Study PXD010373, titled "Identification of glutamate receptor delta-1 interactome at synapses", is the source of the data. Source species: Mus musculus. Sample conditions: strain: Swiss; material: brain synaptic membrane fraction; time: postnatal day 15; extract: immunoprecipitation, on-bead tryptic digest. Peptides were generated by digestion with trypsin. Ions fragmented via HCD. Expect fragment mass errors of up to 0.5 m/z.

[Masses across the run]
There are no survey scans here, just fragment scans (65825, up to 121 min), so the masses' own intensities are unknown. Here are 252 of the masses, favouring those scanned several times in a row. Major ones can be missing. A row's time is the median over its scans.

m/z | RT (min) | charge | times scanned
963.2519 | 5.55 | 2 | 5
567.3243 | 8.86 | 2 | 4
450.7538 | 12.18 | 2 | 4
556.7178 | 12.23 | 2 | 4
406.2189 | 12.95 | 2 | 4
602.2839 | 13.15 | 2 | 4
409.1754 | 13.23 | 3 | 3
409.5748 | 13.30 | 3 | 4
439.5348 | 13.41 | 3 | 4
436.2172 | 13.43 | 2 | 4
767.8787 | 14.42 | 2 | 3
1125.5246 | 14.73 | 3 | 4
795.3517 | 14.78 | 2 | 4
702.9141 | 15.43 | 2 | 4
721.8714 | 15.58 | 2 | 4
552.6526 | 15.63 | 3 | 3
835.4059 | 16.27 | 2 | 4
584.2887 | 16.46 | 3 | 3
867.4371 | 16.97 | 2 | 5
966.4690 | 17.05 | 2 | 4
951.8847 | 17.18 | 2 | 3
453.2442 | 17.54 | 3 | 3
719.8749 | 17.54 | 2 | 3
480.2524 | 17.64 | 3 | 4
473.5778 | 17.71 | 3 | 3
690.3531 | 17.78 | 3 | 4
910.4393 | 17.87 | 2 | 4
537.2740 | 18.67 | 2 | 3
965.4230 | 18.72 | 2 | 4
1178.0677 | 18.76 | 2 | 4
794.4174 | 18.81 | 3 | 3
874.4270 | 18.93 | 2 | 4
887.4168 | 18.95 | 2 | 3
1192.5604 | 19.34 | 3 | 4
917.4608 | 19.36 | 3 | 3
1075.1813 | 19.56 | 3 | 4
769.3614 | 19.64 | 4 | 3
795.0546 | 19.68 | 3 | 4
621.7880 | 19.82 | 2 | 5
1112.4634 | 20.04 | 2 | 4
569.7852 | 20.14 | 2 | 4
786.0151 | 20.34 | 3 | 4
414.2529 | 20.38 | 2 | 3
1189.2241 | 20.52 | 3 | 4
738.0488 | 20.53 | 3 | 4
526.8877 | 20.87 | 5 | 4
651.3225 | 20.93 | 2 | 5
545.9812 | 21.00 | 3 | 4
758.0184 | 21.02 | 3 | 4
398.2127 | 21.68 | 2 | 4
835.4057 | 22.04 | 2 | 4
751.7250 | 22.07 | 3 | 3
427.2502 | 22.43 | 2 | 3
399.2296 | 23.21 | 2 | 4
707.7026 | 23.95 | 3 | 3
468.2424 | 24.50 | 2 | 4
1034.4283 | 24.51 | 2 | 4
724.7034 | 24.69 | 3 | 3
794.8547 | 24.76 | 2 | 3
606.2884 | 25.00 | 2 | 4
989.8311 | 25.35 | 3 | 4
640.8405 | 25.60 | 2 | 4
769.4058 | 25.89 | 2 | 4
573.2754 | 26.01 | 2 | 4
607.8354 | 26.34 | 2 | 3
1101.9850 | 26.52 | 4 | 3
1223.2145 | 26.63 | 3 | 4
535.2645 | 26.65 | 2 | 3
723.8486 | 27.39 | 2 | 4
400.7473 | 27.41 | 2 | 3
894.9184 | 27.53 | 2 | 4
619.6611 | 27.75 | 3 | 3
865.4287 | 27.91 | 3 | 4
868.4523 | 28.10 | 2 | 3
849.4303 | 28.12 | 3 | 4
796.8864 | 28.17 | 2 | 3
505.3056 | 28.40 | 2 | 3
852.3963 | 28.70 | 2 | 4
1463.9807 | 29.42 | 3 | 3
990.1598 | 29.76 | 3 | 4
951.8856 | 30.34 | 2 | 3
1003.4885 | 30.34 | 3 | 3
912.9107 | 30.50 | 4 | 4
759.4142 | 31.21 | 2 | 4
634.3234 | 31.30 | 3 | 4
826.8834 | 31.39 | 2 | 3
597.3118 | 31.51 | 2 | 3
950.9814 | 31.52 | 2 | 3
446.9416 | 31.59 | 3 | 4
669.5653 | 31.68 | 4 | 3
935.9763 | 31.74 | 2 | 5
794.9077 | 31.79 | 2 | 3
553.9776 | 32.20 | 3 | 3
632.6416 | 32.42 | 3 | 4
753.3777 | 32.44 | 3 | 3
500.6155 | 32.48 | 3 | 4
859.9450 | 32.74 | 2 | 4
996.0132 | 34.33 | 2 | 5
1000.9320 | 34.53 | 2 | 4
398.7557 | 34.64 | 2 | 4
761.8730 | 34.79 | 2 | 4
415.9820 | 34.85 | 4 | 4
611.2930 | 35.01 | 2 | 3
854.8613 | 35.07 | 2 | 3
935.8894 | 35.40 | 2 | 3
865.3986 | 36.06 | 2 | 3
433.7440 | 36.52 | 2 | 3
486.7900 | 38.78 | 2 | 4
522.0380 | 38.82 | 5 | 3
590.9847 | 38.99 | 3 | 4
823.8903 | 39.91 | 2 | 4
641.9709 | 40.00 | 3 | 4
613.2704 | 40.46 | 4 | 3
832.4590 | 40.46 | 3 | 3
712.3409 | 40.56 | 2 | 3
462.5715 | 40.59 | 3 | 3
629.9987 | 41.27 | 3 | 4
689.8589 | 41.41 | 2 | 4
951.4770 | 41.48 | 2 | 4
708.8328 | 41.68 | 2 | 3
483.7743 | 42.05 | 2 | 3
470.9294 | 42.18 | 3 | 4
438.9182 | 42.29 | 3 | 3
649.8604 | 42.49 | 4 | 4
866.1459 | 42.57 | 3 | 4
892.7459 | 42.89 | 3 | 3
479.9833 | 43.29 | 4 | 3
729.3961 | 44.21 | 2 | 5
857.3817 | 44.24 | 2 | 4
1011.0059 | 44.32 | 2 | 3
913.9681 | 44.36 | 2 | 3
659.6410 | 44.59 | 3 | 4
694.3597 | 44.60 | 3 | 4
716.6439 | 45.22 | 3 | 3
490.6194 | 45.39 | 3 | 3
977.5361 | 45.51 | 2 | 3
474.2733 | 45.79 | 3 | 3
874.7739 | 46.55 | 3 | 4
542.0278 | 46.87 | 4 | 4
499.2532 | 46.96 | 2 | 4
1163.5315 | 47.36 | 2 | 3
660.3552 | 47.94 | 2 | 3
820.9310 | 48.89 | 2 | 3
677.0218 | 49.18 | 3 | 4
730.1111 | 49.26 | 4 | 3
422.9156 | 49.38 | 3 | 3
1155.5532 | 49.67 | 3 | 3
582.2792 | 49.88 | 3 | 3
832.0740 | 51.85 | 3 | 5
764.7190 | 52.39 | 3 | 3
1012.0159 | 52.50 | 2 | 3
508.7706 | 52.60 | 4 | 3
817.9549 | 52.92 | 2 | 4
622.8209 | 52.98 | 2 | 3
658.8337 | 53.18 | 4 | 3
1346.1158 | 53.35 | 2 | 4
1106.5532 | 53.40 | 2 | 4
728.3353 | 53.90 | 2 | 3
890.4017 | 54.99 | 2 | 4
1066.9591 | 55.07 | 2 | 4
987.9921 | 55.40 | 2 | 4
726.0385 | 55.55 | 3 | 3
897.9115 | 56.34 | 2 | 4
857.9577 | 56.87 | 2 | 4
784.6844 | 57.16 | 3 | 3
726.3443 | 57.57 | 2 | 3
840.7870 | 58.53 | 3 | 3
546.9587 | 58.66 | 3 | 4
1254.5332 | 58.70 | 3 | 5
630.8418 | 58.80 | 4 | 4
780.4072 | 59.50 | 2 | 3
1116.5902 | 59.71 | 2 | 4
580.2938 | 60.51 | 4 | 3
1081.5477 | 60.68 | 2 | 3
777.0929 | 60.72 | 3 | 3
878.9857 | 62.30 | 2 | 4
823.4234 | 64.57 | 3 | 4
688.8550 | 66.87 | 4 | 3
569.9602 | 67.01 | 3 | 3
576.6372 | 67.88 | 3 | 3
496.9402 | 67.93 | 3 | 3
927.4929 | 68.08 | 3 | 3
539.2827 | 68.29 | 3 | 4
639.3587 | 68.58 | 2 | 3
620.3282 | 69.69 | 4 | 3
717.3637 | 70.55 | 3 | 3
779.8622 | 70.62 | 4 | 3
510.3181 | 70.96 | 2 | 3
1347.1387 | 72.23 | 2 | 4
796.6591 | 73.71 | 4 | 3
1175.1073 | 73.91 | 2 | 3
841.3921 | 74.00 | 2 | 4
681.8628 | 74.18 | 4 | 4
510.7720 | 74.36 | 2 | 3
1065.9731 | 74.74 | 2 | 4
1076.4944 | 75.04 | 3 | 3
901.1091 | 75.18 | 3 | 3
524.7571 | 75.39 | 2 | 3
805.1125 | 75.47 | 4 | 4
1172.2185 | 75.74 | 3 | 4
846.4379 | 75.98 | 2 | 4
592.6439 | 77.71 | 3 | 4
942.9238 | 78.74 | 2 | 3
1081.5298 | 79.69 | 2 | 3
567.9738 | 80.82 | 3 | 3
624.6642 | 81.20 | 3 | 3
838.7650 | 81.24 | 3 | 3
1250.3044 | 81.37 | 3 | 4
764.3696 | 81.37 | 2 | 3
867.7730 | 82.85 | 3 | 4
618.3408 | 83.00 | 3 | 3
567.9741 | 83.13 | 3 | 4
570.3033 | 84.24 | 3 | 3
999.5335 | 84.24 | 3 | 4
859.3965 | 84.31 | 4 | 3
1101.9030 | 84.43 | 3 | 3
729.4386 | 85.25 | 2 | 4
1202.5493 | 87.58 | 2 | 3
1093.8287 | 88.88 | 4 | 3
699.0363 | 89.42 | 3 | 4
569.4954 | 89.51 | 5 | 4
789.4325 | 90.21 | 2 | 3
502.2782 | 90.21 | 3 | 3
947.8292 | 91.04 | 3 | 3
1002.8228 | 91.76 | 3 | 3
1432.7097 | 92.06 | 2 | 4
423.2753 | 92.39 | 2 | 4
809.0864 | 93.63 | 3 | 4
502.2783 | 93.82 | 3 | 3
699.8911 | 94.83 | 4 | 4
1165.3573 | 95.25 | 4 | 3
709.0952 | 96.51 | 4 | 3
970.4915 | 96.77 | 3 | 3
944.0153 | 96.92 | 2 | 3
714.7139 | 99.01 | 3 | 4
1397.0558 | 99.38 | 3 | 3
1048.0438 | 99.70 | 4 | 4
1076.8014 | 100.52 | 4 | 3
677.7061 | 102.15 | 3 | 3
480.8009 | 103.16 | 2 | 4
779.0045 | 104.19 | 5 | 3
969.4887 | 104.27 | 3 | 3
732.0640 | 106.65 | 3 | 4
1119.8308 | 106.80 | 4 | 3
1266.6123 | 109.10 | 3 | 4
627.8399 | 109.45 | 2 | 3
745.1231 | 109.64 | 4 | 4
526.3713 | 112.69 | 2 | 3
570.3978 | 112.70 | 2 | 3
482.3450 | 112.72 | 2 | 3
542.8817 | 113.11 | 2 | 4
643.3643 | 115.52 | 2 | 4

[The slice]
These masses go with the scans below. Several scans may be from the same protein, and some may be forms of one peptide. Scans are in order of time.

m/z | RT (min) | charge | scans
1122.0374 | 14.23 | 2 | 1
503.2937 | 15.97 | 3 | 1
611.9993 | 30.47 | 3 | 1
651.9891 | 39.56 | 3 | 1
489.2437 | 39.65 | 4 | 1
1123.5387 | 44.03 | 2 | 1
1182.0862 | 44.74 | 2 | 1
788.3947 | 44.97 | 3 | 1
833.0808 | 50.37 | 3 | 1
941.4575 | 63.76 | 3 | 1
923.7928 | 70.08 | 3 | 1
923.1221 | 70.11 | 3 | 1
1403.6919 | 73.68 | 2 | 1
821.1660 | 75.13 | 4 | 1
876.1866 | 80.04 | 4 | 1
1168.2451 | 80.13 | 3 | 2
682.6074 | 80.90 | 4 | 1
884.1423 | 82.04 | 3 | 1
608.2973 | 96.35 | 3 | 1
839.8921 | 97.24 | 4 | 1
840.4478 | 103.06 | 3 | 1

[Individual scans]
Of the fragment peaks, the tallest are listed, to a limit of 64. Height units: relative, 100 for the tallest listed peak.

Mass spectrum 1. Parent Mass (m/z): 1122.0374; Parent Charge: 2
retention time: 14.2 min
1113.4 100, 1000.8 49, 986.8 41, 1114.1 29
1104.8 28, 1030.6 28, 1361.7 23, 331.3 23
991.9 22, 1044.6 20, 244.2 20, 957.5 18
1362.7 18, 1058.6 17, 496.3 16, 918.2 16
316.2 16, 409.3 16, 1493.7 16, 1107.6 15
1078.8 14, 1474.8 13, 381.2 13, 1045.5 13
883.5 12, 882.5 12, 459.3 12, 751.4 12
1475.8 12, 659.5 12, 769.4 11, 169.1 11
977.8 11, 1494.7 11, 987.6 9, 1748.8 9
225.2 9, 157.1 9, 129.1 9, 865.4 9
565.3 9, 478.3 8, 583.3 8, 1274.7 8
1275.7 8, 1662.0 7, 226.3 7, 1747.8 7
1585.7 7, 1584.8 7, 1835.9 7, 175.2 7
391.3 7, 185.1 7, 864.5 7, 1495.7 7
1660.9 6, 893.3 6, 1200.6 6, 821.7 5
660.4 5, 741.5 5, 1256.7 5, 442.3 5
Possible identities:
- SPSHSSWLSTEGGRDSIQSPK (firm)
Annotated peaks: y3+ (331.3); y4+ (459.3); y6+ (659.5); y10+ (1044.6); y12+ (1274.7); y13+ (1361.7); y14+ (1474.8); y15+ (1660.9); y16+ (1747.8); y17++ (918.2); y18++ (986.8); y20++ (1078.8); b2+ (185.1); b4+ (409.3); b5+ (496.3); b6+ (583.3); b7+ (769.4); b8+ (882.5); b15+ (1584.8); b19++ (1000.8); y1-H2O+ (129.1); y4-NH3+ (442.3); b4-H2O+ (391.3); b5-H2O+ (478.3); b6-H2O+ (565.3); b7-H2O+ (751.4); b8-H2O+ (864.5); a2+ (157.1); a4+ (381.2); a7+ (741.5); y2+ or a3+ (244.2); b8-NH3+ or y16-H2O++ (865.4); p-H2O++ (1113.4); y6+ iso1 (660.4); y10+ iso1 (1045.5); y12+ iso1 (1275.7); y13+ iso1 (1362.7); y14+ iso1 (1475.8); b15+ iso1 (1585.7); y15+ iso1 (1662.0); y16+ iso1 (1748.8)

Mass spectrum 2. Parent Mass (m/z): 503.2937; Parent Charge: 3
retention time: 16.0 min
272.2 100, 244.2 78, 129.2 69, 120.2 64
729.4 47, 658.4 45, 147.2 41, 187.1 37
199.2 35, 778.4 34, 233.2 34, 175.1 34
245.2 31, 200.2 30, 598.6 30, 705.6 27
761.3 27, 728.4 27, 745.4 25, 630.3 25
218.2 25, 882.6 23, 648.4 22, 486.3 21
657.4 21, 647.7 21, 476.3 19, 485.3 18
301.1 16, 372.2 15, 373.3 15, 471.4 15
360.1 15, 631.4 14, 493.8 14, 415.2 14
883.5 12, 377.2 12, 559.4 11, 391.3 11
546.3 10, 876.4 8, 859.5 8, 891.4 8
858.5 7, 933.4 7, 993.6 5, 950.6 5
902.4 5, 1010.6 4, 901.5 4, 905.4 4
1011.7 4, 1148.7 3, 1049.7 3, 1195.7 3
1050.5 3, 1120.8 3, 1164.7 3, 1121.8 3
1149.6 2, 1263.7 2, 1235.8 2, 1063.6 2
Possible identities: not identified

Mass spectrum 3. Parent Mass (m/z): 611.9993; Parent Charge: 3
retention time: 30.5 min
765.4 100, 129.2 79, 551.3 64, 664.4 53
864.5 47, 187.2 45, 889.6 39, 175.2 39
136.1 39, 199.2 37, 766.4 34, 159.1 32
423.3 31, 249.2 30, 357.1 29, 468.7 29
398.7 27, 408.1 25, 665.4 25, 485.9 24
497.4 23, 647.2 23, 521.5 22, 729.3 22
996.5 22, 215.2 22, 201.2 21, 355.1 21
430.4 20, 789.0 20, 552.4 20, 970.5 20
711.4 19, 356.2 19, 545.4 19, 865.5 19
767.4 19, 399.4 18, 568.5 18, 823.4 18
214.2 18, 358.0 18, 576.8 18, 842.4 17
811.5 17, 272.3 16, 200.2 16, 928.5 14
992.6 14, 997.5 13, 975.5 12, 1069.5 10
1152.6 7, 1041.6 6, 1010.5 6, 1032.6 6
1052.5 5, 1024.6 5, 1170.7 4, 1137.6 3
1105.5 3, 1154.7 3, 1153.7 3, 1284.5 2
Possible identities:
- EKERGEIQVTIQFTR (firm)
Annotated peaks: y1+ (175.2); y3+ (423.3); y4+ (551.3); y5+ (664.4); y6+ (765.4); y7+ (864.5); y8+ (992.6); y9+ (1105.5); y13++ (789.0); b4++ (272.3); b6+ (729.3); b7+ (842.4); b8+ (970.5); b8++ (485.9); b9+ (1069.5); b10+ (1170.7); b6-H2O+ (711.4); b9-NH3+ (1052.5); b10-H2O+ (1152.6); b10-H2O++ (576.8); a9+ (1041.6); y4+ iso1 (552.4); y5+ iso1 (665.4); y6+ iso1 (766.4); y7+ iso1 (865.5)

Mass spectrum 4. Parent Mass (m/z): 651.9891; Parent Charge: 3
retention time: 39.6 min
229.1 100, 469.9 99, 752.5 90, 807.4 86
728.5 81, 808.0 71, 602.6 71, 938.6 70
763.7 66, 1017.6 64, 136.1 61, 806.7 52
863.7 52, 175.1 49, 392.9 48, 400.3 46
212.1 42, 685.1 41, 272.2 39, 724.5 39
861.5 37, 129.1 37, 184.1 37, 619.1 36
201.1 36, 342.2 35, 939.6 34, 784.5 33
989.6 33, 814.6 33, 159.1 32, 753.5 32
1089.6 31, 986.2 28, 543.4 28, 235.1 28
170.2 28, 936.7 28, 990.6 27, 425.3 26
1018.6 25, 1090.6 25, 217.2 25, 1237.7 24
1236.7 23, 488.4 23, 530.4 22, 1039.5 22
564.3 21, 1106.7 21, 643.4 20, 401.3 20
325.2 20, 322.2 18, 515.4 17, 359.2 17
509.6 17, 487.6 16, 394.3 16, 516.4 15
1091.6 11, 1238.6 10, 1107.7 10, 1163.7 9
Possible identities:
- NNLSASMFDLSMKDKPR (firm)
Annotated peaks: y1+ (175.1); y2+ (272.2); y3+ (400.3); y4+ (515.4); y5+ (643.4); y5++ (322.2); y7+ (861.5); y9+ (1089.6); y10+ (1236.7); y10++ (619.1); y13++ (763.7); y13+++ (509.6); y14++ (807.4); y15++ (863.7); b2+ (229.1); b3+ (342.2); b2-NH3+ (212.1); a2+ (201.1); y9+ iso1 (1090.6)

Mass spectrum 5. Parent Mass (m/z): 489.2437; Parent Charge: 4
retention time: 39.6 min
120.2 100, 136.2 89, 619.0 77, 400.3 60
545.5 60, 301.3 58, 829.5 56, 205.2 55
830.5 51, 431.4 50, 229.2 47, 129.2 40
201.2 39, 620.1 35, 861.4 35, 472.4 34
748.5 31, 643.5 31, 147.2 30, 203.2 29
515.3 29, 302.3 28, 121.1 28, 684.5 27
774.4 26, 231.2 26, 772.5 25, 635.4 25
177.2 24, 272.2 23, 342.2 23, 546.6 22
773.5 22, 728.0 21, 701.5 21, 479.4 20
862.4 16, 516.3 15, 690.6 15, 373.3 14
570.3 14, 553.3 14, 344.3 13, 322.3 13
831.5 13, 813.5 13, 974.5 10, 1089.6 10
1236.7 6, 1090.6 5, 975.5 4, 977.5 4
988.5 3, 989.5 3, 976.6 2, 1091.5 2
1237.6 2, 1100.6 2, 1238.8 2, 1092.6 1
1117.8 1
Same neutral mass as scan 4, at another charge and at about the same time. Shared peaks include scan 4's y3+, y4+, y5+, y5++, y7+, y9+, y10+ and y10++.
Possible identities:
- NNLSASMFDLSMKDKPR (firm)
Annotated peaks: y2+ (272.2); y3+ (400.3); y4+ (515.3); y5+ (643.5); y5++ (322.3); y6+ (774.4); y7+ (861.4); y7++ (431.4); y8+ (974.5); y9+ (1089.6); y9++ (545.5); y10+ (1236.7); y10++ (619.0); y11++ (684.5); y12++ (728.0); b2+ (229.2); b3+ (342.2); b6-NH3+ (570.3); a2+ (201.2); Imm-F (120.2); y7+ iso1 (862.4); y8+ iso1 (975.5); y9+ iso1 (1090.6); y10+ iso1 (1237.6)

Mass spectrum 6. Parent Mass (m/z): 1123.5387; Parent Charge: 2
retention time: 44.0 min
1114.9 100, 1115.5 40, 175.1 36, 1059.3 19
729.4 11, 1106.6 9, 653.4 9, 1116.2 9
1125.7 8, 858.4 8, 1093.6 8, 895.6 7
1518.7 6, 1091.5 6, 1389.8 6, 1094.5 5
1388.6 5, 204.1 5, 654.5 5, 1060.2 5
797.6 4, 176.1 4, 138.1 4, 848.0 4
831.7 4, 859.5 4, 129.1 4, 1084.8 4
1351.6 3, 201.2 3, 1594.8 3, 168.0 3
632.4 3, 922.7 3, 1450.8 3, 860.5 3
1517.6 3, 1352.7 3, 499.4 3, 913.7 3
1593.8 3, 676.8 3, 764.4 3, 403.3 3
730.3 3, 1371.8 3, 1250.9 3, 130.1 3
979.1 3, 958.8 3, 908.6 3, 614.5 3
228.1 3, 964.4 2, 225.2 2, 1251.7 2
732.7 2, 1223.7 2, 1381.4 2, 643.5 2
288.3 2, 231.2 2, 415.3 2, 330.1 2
Possible identities:
- ELSQRDEHVQELESYIDR (firm)
Annotated peaks: y1+ (175.1); y3+ (403.3); y5+ (653.4); y7+ (895.6); y10+ (1251.7); y11+ (1388.6); y12+ (1517.6); y17++ (1059.3); b3+ (330.1); b5+ (614.5); b6+ (729.4); b7+ (858.4); b11+ (1351.6); b13+ (1593.8); y6-H2O+ (764.4); y11-NH3+ (1371.8); b2-H2O+ (225.2); p-H2O++ (1114.9); y5+ iso1 (654.5); b6+ iso1 (730.3); b7+ iso1 (859.5); b11+ iso1 (1352.7); b13+ iso1 (1594.8)

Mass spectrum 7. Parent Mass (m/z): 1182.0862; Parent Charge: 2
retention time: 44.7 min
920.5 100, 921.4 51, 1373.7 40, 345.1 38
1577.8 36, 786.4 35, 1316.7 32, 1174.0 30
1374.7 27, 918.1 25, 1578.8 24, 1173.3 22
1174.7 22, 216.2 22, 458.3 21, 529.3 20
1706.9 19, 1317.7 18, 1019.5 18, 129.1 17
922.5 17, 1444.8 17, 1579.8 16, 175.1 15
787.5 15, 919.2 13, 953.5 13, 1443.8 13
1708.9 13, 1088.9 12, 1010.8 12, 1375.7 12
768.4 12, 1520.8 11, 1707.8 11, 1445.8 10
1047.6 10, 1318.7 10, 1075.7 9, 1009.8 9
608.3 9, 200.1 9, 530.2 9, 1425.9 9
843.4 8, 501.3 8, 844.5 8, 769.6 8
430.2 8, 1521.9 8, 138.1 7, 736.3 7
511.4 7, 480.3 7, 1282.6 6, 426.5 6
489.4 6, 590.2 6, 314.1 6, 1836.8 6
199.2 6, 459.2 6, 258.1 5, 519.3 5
Possible identities:
- SQELAKEGFGPLSVPSQQSSMR (firm)
Annotated peaks: y1+ (175.1); y4+ (480.3); y5+ (608.3); y6+ (736.3); y8+ (920.5); y9+ (1019.5); y12+ (1316.7); y13+ (1373.7); y14+ (1520.8); y15+ (1577.8); y16+ (1706.9); y17++ (918.1); y18++ (953.5); b2+ (216.2); b3+ (345.1); b4+ (458.3); b5+ (529.3); b7+ (786.4); b8+ (843.4); b10+ (1047.6); b14+ (1443.8); y5-H2O+ (590.2); b2-NH3+ (199.2); b5-H2O+ (511.4); b7-H2O+ (768.4); a4+ (430.2); a5+ (501.3); p-H2O++ (1173.3); b4+ iso1 (459.2); b5+ iso1 (530.2); b7+ iso1 (787.5); y8+ iso1 (921.4); y12+ iso1 (1317.7); y13+ iso1 (1374.7); y14+ iso1 (1521.9); y15+ iso1 (1578.8); y16+ iso1 (1707.8)

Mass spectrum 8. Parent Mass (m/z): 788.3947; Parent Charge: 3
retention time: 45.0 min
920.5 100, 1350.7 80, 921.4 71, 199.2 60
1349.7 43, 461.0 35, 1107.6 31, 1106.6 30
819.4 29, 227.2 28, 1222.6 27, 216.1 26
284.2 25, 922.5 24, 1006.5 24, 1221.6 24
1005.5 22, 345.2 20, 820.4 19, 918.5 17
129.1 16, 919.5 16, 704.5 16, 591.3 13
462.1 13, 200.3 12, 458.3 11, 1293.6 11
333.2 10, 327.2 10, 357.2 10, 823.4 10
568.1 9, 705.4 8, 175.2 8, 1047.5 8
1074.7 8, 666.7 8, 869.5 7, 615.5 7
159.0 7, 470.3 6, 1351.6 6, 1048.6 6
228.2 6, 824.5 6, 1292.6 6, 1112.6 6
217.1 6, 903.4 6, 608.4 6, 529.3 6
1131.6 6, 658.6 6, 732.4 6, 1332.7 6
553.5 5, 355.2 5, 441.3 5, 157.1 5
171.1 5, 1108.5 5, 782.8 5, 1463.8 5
Same neutral mass as scan 7, in a different charge state and at about the same time. Recurring here: scan 7's b2+, b3+, b4+, b5+, b10+, y1+, y5+ and y8+.
Possible identities:
- SQELAKEGFGPLSVPSQQSSMR (good)
Annotated peaks: y1+ (175.2); y5+ (608.4); y7+ (823.4); y8+ (920.5); y8++ (461.0); y10+ (1106.6); y20++ (1074.7); b2+ (216.1); b3+ (345.2); b4+ (458.3); b5+ (529.3); b10+ (1047.5); y1-H2O+ (157.1); y5-NH3+ (591.3); y8-NH3+ (903.4); b2-NH3+ (199.2); b3-H2O+ (327.2); b4-NH3+ (441.3); b17-H2O++ (869.5); y7+ iso1 (824.5); y8+ iso1 (921.4); b10+ iso1 (1048.6)

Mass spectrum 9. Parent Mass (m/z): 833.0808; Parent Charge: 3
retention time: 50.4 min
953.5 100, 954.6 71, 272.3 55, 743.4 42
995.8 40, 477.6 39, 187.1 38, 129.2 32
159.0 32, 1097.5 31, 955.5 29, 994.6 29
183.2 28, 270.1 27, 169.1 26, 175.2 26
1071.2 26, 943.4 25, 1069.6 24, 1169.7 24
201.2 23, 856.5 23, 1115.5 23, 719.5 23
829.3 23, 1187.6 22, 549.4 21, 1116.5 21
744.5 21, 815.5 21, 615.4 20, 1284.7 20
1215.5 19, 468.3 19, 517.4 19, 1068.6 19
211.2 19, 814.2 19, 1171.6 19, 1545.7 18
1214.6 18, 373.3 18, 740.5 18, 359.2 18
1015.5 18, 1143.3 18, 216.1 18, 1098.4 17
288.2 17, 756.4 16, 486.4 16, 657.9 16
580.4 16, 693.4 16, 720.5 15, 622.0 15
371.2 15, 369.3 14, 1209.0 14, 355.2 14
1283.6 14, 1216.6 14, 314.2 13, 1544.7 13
Possible identities:
- ASEAPDRTDATVNTDPLQELTPR (firm)
Annotated peaks: y1+ (175.2); y2+ (272.3); y3+ (373.3); y3++ (187.1); y4+ (486.4); y5+ (615.4); y6+ (743.4); y7+ (856.5); y8+ (953.5); y8++ (477.6); y9+ (1068.6); y10+ (1169.7); y11+ (1283.6); b2+ (159.0); b3+ (288.2); b4+ (359.2); b9+ (943.4); b11+ (1115.5); b12+ (1214.6); b15+ (1544.7); y3-H2O+ (355.2); y4-H2O+ (468.3); b3-H2O+ (270.1); b11-H2O+ (1097.5); b11-H2O++ (549.4); y6+ iso1 (744.5); y8+ iso1 (954.6); b11-H2O+ iso1 (1098.4); b11+ iso1 (1116.5)

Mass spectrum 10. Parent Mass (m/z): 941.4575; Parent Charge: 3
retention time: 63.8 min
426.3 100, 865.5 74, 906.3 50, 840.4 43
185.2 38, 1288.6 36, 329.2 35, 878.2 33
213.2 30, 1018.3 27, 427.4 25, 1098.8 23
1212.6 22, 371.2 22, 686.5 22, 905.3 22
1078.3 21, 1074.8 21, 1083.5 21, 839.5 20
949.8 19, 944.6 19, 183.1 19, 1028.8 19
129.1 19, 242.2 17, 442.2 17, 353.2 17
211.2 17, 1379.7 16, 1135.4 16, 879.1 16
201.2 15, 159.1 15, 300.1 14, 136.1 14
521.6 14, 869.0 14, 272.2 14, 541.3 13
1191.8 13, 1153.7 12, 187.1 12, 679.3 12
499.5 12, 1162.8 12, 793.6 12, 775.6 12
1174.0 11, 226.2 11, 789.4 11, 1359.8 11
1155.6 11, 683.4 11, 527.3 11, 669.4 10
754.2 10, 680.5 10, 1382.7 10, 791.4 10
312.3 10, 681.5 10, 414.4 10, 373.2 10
Possible identities:
- LQQEAGSGILAPAGM[Oxidation]GLEEDGLQDPGPR (firm)
Annotated peaks: y2+ (272.2); y3+ (329.2); y4+ (426.3); y5+ (541.3); y6+ (669.4); y8+ (839.5); y10+ (1083.5); y11+ (1212.6); y13+ (1382.7); y17++ (878.2); y22++ (1098.8); y24++ (1162.8); b2+ (242.2); y17-H2O++ (869.0); y24-H2O++ (1153.7); b3-NH3+ (353.2); y4+ iso1 (427.4)

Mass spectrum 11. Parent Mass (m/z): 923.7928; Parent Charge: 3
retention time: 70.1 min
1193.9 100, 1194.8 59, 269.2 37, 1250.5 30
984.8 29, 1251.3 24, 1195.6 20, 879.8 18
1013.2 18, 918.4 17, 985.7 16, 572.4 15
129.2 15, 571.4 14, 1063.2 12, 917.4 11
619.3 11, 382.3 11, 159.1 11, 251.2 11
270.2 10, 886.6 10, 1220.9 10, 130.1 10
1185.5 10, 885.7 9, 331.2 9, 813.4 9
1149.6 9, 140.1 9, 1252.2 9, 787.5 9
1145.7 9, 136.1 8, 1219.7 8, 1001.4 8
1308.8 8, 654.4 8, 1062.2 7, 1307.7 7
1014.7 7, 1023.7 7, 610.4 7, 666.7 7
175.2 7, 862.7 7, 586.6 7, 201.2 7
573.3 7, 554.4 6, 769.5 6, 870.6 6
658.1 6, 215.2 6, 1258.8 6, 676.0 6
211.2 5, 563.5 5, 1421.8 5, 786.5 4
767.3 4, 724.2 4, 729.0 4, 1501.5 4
Possible identities:
- SSRPPEIREEEVQSVEDGVFDIHL with an M+2 precursor (good)
Annotated peaks: y2+ (269.2); y3+ (382.3); y10++ (572.4); y17++ (1001.4); b2+ (175.2); b3+ (331.2); b6+ (654.4); b7+ (767.3); b13++ (769.5); b15++ (862.7); b17++ (984.8); b18++ (1013.2); b21++ (1193.9); b22++ (1250.5); b23+++ (879.8); y2-H2O+ (251.2); y21+++ or b14++ (813.4); b16-NH3++ or b16-H2O++ (918.4); p-H2O+++ (917.4)

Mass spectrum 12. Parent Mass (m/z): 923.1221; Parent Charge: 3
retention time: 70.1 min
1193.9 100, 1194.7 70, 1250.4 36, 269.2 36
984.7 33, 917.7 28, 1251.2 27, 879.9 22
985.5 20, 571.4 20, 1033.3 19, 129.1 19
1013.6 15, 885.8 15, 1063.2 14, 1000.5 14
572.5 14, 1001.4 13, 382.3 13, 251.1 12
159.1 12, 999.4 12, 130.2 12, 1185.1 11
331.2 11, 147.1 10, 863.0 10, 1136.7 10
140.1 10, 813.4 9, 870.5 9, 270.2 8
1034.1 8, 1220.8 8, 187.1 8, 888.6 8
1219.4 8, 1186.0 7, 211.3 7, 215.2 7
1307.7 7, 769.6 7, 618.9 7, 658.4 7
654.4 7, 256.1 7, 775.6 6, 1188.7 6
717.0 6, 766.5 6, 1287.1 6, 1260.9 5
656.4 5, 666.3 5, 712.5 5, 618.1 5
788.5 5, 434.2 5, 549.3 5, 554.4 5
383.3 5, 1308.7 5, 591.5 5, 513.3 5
Possible identities:
- SSRPPEIREEEVQSVEDGVFDIHL (good)
Annotated peaks: y2+ (269.2); y3+ (382.3); y21++ (1219.4); b3+ (331.2); b6+ (654.4); b10++ (591.5); b13++ (769.6); b17++ (984.7); b21++ (1193.9); b22++ (1250.4); y2-H2O+ (251.1); a2+ (147.1); b14++ or y21+++ (813.4); b21-NH3++ or b21-H2O++ (1185.1); y3+ iso1 (383.3)

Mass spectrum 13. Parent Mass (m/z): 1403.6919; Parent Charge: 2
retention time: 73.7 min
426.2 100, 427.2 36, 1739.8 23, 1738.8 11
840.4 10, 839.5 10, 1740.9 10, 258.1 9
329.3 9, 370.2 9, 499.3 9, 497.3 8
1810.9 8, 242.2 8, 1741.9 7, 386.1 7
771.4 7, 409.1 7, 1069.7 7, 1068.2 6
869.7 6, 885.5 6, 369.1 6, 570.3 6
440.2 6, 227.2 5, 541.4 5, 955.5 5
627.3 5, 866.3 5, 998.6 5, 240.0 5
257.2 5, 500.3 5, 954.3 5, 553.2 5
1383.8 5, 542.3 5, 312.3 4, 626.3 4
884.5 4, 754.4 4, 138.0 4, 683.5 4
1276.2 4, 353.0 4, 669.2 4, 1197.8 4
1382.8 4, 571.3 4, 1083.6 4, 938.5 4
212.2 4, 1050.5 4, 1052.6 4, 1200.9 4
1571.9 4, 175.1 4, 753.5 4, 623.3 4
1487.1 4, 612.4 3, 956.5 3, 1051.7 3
Compared with scan 10, this peptide measures about 15.98 Da lighter. Shared peaks include scan 10's b2+, y3+, y4+, y5+, y6+, y8+, y10+ and y13+.
Possible identities:
- LQQEAGSGILAPAGMGLEEDGLQDPGPR (firm)
Annotated peaks: y1+ (175.1); y3+ (329.3); y4+ (426.2); y5+ (541.4); y6+ (669.2); y8+ (839.5); y9+ (954.3); y10+ (1083.6); y13+ (1382.8); y17+ (1738.8); b2+ (242.2); b3+ (370.2); b4+ (499.3); b5+ (570.3); b6+ (627.3); b8+ (771.4); b9+ (884.5); y3-NH3+ (312.3); b5-NH3+ (553.2); b8-H2O+ (753.5); b8-NH3+ (754.4); b9-H2O+ (866.3); b11-H2O+ (1050.5); y4+ iso1 (427.2)

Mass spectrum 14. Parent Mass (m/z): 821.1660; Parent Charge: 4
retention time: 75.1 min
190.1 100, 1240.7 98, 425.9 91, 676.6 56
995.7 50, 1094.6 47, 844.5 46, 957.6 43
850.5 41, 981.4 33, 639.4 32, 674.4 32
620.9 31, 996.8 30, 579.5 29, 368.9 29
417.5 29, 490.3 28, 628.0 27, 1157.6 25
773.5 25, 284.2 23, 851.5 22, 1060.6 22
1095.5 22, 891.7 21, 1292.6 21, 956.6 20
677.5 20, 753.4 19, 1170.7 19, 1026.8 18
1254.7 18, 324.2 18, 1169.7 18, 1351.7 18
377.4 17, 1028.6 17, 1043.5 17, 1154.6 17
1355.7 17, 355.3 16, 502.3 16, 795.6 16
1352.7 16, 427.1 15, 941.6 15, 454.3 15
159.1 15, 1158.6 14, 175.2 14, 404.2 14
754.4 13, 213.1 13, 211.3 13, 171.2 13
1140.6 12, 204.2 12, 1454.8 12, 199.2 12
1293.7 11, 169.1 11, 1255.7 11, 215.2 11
Possible identities:
- GSSIHSGPEELPTPPEPAFPPPPLPPWASHR (good)
Annotated peaks: y1+ (175.2); y6+ (753.4); y6++ (377.4); y7+ (850.5); y7++ (425.9); y9+ (1060.6); y10+ (1157.6); y10++ (579.5); y11+ (1254.7); y11++ (628.0); y12+ (1351.7); y12++ (676.6); y18++ (995.7); b10+ (981.4); b13+ (1292.6); y9-NH3+ (1043.5); y10-NH3+ (1140.6); a3+ (204.2); y20++ or b11+ (1094.6); Imm-W (159.1); y7+ iso1 (851.5); y10+ iso1 (1158.6); y11+ iso1 (1255.7); b13+ iso1 (1293.7); y12+ iso1 (1352.7)

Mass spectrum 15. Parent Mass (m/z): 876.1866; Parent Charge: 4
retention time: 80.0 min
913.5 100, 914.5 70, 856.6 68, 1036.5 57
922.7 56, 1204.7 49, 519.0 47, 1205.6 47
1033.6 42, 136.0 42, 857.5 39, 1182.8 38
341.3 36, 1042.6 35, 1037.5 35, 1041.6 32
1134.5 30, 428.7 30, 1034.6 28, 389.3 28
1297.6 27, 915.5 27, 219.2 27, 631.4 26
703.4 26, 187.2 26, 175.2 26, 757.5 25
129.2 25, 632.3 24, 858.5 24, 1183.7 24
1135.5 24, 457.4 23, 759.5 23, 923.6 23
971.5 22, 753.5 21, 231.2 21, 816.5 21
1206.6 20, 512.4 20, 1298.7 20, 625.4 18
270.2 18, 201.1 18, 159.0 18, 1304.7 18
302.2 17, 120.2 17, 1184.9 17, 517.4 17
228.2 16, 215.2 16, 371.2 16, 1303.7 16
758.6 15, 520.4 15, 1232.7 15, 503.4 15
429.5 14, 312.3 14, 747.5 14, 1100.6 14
Possible identities:
- SSLTQSNTSLGSDSTLSSTSGSLVYQGPGAELLTR (good)
Annotated peaks: y1+ (175.2); y3+ (389.3); y5+ (631.4); y7+ (759.5); y8+ (856.6); y8++ (428.7); y9+ (913.5); y9++ (457.4); y10+ (1041.6); y11+ (1204.7); y12+ (1303.7); b5+ (517.4); b20++ (971.5); b3-H2O+ (270.2); b4-H2O+ or y3-H2O+ (371.2); Imm-Y (136.0); y8+ iso1 (857.5); y9+ iso1 (914.5); y11+ iso1 (1205.6)

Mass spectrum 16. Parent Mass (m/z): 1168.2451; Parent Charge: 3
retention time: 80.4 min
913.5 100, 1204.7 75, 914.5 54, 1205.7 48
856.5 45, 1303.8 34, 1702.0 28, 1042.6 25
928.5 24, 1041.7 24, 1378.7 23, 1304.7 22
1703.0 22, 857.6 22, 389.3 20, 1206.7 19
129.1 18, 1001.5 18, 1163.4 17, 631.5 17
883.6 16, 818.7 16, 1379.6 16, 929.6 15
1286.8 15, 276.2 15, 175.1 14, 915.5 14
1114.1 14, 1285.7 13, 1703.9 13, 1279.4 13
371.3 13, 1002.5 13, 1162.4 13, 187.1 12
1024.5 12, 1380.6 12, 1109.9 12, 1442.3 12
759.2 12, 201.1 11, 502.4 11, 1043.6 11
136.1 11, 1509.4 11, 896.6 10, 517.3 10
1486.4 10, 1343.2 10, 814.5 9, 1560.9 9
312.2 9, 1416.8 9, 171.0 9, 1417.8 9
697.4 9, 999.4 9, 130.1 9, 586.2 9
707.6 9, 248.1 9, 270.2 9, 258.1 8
Possible identities:
- SSLTQSNTSLGSDSTLSSTSGSLVYQGPGAELLTR with an M+1 precursor (good)
Annotated peaks: y2+ (276.2); y3+ (389.3); y4+ (502.4); y5+ (631.5); y8+ (856.5); y9+ (913.5); y10+ (1041.7); y11+ (1204.7); y12+ (1303.8); y13+ (1416.8); y15+ (1560.9); b5+ (517.3); y2-H2O+ (258.1); y12-H2O+ (1285.7); b3-H2O+ (270.2); b10-H2O+ (1001.5); y1+ or b2+ (175.1); b4-H2O+ or y3-H2O+ (371.3); Imm-Y (136.1); y8+ iso1 (857.6); y9+ iso1 (914.5); b10-H2O+ iso1 (1002.5); y11+ iso1 (1205.7); y12+ iso1 (1304.7); y13+ iso1 (1417.8)

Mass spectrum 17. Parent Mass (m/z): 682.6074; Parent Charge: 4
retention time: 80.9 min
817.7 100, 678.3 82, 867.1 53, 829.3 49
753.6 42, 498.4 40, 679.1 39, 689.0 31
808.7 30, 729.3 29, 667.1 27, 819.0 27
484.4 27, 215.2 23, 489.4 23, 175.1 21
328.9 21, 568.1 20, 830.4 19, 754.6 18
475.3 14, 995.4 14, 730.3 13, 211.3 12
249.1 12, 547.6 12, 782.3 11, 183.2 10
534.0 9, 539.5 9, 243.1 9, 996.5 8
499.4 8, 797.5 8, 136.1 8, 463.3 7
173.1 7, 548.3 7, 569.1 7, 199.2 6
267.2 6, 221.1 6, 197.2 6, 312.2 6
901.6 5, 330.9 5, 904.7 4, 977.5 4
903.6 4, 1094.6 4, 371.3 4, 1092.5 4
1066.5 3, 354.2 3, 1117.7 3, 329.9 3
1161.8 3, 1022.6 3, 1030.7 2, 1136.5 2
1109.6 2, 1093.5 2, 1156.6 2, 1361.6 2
Possible identities:
- ELSQRDEHVQELESYIDRLLVR (firm)
Annotated peaks: y1+ (175.1); y5++ (328.9); y9++ (568.1); y11++ (689.0); y12++ (753.6); y13++ (817.7); y14++ (867.1); y20+++ (829.3); b2+ (243.1); b6+ (729.3); b8+ (995.4); b8++ (498.4); b9+ (1094.6); b9++ (547.6); b13++ (797.5); b20+++ (819.0); y9-NH3+ (1117.7); b3-H2O+ (312.2); b8-H2O+ (977.5); a2+ (215.2); a9+ (1066.5); y16+++ or b11-H2O++ (667.1); y13-H2O++ or y13-NH3++ (808.7); p-H2O++++ (678.3); Imm-Y (136.1); b6+ iso1 (730.3); b8+ iso1 (996.5)

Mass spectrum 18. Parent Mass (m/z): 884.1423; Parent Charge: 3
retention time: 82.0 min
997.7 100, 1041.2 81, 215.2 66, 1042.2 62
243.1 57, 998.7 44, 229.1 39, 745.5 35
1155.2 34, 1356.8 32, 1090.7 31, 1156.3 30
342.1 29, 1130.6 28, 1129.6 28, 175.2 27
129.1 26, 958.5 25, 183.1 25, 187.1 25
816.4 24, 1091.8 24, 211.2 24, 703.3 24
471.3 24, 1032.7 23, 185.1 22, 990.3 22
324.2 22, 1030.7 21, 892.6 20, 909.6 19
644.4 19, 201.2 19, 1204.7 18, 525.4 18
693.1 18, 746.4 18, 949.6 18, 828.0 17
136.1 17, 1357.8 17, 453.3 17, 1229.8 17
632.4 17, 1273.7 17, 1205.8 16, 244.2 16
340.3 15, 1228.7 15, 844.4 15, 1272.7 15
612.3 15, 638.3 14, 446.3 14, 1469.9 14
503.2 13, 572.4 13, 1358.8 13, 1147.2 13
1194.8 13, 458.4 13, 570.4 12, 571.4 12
Possible identities:
- ELVEVSPLENAIQVVENKNQELR (firm)
Annotated peaks: y1+ (175.2); y9+ (1129.6); y10+ (1228.7); y11+ (1356.8); y12+ (1469.9); y14++ (828.0); y15++ (892.6); y17++ (997.7); y18++ (1041.2); y19++ (1090.7); y20++ (1155.2); y21++ (1204.7); b2+ (243.1); b3+ (342.1); b4+ (471.3); b5+ (570.4); b3-H2O+ (324.2); b22-H2O++ (1229.8); a2+ (215.2); b4-H2O+ or y11+++ (453.3); y11+ iso1 (1357.8)

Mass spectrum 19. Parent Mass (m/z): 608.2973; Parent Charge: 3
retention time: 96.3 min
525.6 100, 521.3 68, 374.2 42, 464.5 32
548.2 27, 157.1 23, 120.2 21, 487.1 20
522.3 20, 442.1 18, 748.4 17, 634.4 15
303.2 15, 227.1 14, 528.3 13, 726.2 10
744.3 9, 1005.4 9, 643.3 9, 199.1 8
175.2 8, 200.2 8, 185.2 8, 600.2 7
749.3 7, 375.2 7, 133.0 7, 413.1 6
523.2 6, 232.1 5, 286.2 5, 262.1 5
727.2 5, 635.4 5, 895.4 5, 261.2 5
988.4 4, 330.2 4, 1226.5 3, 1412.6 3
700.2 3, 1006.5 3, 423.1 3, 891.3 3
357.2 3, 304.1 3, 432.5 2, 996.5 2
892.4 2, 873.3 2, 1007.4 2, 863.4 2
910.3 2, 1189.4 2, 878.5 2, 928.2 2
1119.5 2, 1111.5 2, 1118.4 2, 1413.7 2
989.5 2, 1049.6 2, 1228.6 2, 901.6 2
Possible identities:
- ALPEWDDTFNIFAAGR (firm)
Annotated peaks: y1+ (175.2); y2+ (232.1); y3+ (303.2); y4+ (374.2); y5+ (521.3); y5++ (261.2); y6+ (634.4); y7+ (748.4); y8+ (895.4); y9+ (996.5); y10+ (1111.5); y11+ (1226.5); y12+ (1412.6); b2+ (185.2); b8++ (464.5); b10+ (1189.4); y3-NH3+ (286.2); y4-NH3+ (357.2); y8-NH3+ (878.5); y1-H2O+ or a2+ (157.1); b11-H2O++ or b11-NH3++ (643.3); Imm-F (120.2); y4+ iso1 (375.2); y5+ iso1 (522.3); y6+ iso1 (635.4); y7+ iso1 (749.3); y12+ iso1 (1413.7)

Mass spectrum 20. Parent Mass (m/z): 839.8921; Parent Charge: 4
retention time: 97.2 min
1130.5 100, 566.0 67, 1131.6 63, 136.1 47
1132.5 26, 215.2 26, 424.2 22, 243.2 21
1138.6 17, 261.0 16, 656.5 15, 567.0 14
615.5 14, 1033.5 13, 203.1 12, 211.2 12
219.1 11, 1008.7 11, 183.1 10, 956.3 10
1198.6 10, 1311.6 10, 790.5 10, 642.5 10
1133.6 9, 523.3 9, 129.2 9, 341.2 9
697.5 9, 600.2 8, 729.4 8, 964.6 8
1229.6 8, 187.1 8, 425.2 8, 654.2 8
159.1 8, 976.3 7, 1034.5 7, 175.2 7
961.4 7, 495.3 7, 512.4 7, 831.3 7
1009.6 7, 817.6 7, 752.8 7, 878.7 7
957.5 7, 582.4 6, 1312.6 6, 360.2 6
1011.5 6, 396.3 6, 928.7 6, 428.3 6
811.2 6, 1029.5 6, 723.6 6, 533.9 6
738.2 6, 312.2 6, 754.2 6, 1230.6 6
Possible identities:
- LEYSFKDNSNLYMVMEYVPGGEMFSHLR (good)
Annotated peaks: y1+ (175.2); y4+ (512.4); y6+ (790.5); y8+ (976.3); y9+ (1033.5); y10+ (1130.5); y10++ (566.0); y11+ (1229.6); y11++ (615.5); b2+ (243.2); b10+ (1198.6); b11+ (1311.6); b11++ (656.5); y4-NH3+ (495.3); a2+ (215.2); Imm-Y (136.1); y9+ iso1 (1034.5); y10+ iso1 (1131.6); y11+ iso1 (1230.6); b11+ iso1 (1312.6)

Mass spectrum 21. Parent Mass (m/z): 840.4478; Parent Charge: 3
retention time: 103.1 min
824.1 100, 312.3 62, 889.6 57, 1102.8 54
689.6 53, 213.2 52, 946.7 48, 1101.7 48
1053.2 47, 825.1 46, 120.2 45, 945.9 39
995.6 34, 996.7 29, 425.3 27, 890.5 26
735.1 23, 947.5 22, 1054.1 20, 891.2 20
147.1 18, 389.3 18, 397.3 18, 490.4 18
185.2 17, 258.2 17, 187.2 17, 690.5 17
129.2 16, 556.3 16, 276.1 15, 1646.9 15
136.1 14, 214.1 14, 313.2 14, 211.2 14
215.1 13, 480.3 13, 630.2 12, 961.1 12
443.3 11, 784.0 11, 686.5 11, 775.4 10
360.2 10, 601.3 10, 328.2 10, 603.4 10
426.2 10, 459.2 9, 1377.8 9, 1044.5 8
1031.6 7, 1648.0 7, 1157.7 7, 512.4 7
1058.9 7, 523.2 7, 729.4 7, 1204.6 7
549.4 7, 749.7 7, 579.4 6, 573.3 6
Possible identities:
- LGFPDVIMPGDIRNDLYLTLEK (firm)
Annotated peaks: y1+ (147.1); y2+ (276.1); y3+ (389.3); y4+ (490.4); y5+ (603.4); y11+ (1377.8); y11++ (689.6); y13++ (775.4); y14+ (1646.9); y14++ (824.1); y15++ (889.6); y16++ (945.9); y17++ (995.6); y18++ (1053.2); y19++ (1101.7); y19+++ (735.1); y20+++ (784.0); y1-H2O+ (129.2); y2-H2O+ (258.2); b4-H2O+ (397.3); b5-H2O+ (512.4); a6+ (601.3); y18-NH3++ or y18-H2O++ (1044.5); Imm-F (120.2); Imm-Y (136.1); y14+ iso1 (1648.0)

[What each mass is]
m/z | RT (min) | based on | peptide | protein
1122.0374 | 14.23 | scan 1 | SPSHSSWLSTEGGRDSIQSPK | Rab11fip5
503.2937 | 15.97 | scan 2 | unlabelled | -
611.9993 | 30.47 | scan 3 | EKERGEIQVTIQFTR | Rab11fip5
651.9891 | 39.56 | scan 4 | NNLSASMFDLSMKDKPR | Rab11fip5
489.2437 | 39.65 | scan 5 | NNLSASMFDLSMKDKPR | Rab11fip5
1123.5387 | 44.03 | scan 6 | ELSQRDEHVQELESYIDR | Rab11fip5
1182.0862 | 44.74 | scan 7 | SQELAKEGFGPLSVPSQQSSMR | Rab11fip5
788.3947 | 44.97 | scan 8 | SQELAKEGFGPLSVPSQQSSMR | Rab11fip5
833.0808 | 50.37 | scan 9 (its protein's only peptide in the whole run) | ASEAPDRTDATVNTDPLQELTPR | Kank4 (rests on one peptide)
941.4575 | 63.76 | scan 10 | LQQEAGSGILAPAGM[Oxidation]GLEEDGLQDPGPR | Rab11fip5
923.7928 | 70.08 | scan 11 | SSRPPEIREEEVQSVEDGVFDIHL with an M+2 precursor | Rasgrp2
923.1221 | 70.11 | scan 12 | SSRPPEIREEEVQSVEDGVFDIHL | Rasgrp2
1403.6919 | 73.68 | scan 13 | LQQEAGSGILAPAGMGLEEDGLQDPGPR | Rab11fip5
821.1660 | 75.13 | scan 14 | GSSIHSGPEELPTPPEPAFPPPPLPPWASHR | Rab11fip5
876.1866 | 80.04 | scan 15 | SSLTQSNTSLGSDSTLSSTSGSLVYQGPGAELLTR | Rab11fip5
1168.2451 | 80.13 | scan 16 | SSLTQSNTSLGSDSTLSSTSGSLVYQGPGAELLTR with an M+1 precursor | Rab11fip5
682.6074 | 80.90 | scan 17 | ELSQRDEHVQELESYIDRLLVR | Rab11fip5
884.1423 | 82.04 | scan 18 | ELVEVSPLENAIQVVENKNQELR | Dock3
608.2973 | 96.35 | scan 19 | ALPEWDDTFNIFAAGR | Rab11fip5
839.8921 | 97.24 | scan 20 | LEYSFKDNSNLYMVMEYVPGGEMFSHLR | Prkacb
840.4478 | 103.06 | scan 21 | LGFPDVIMPGDIRNDLYLTLEK | Dock3

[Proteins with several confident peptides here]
- Scans 1, 3, 4, 5, 6, 7, 8, 10, 13, 14, 15, 16, 17 and 19: 10 peptides of Rab11 family-interacting protein 5 (Rab11fip5, Q6ZQ33). These scans cover residues 191-222, 278-333, 665-708, 1048-1069, 1116-1146 and 1315-1336 of its 1353 residues.
- Scans 18 and 21: 2 peptides of Dedicator of cytokinesis protein 3 (Dock3, Q8CIQ7). These scans cover residues 409-430 and 1497-1519 of its 2027 residues.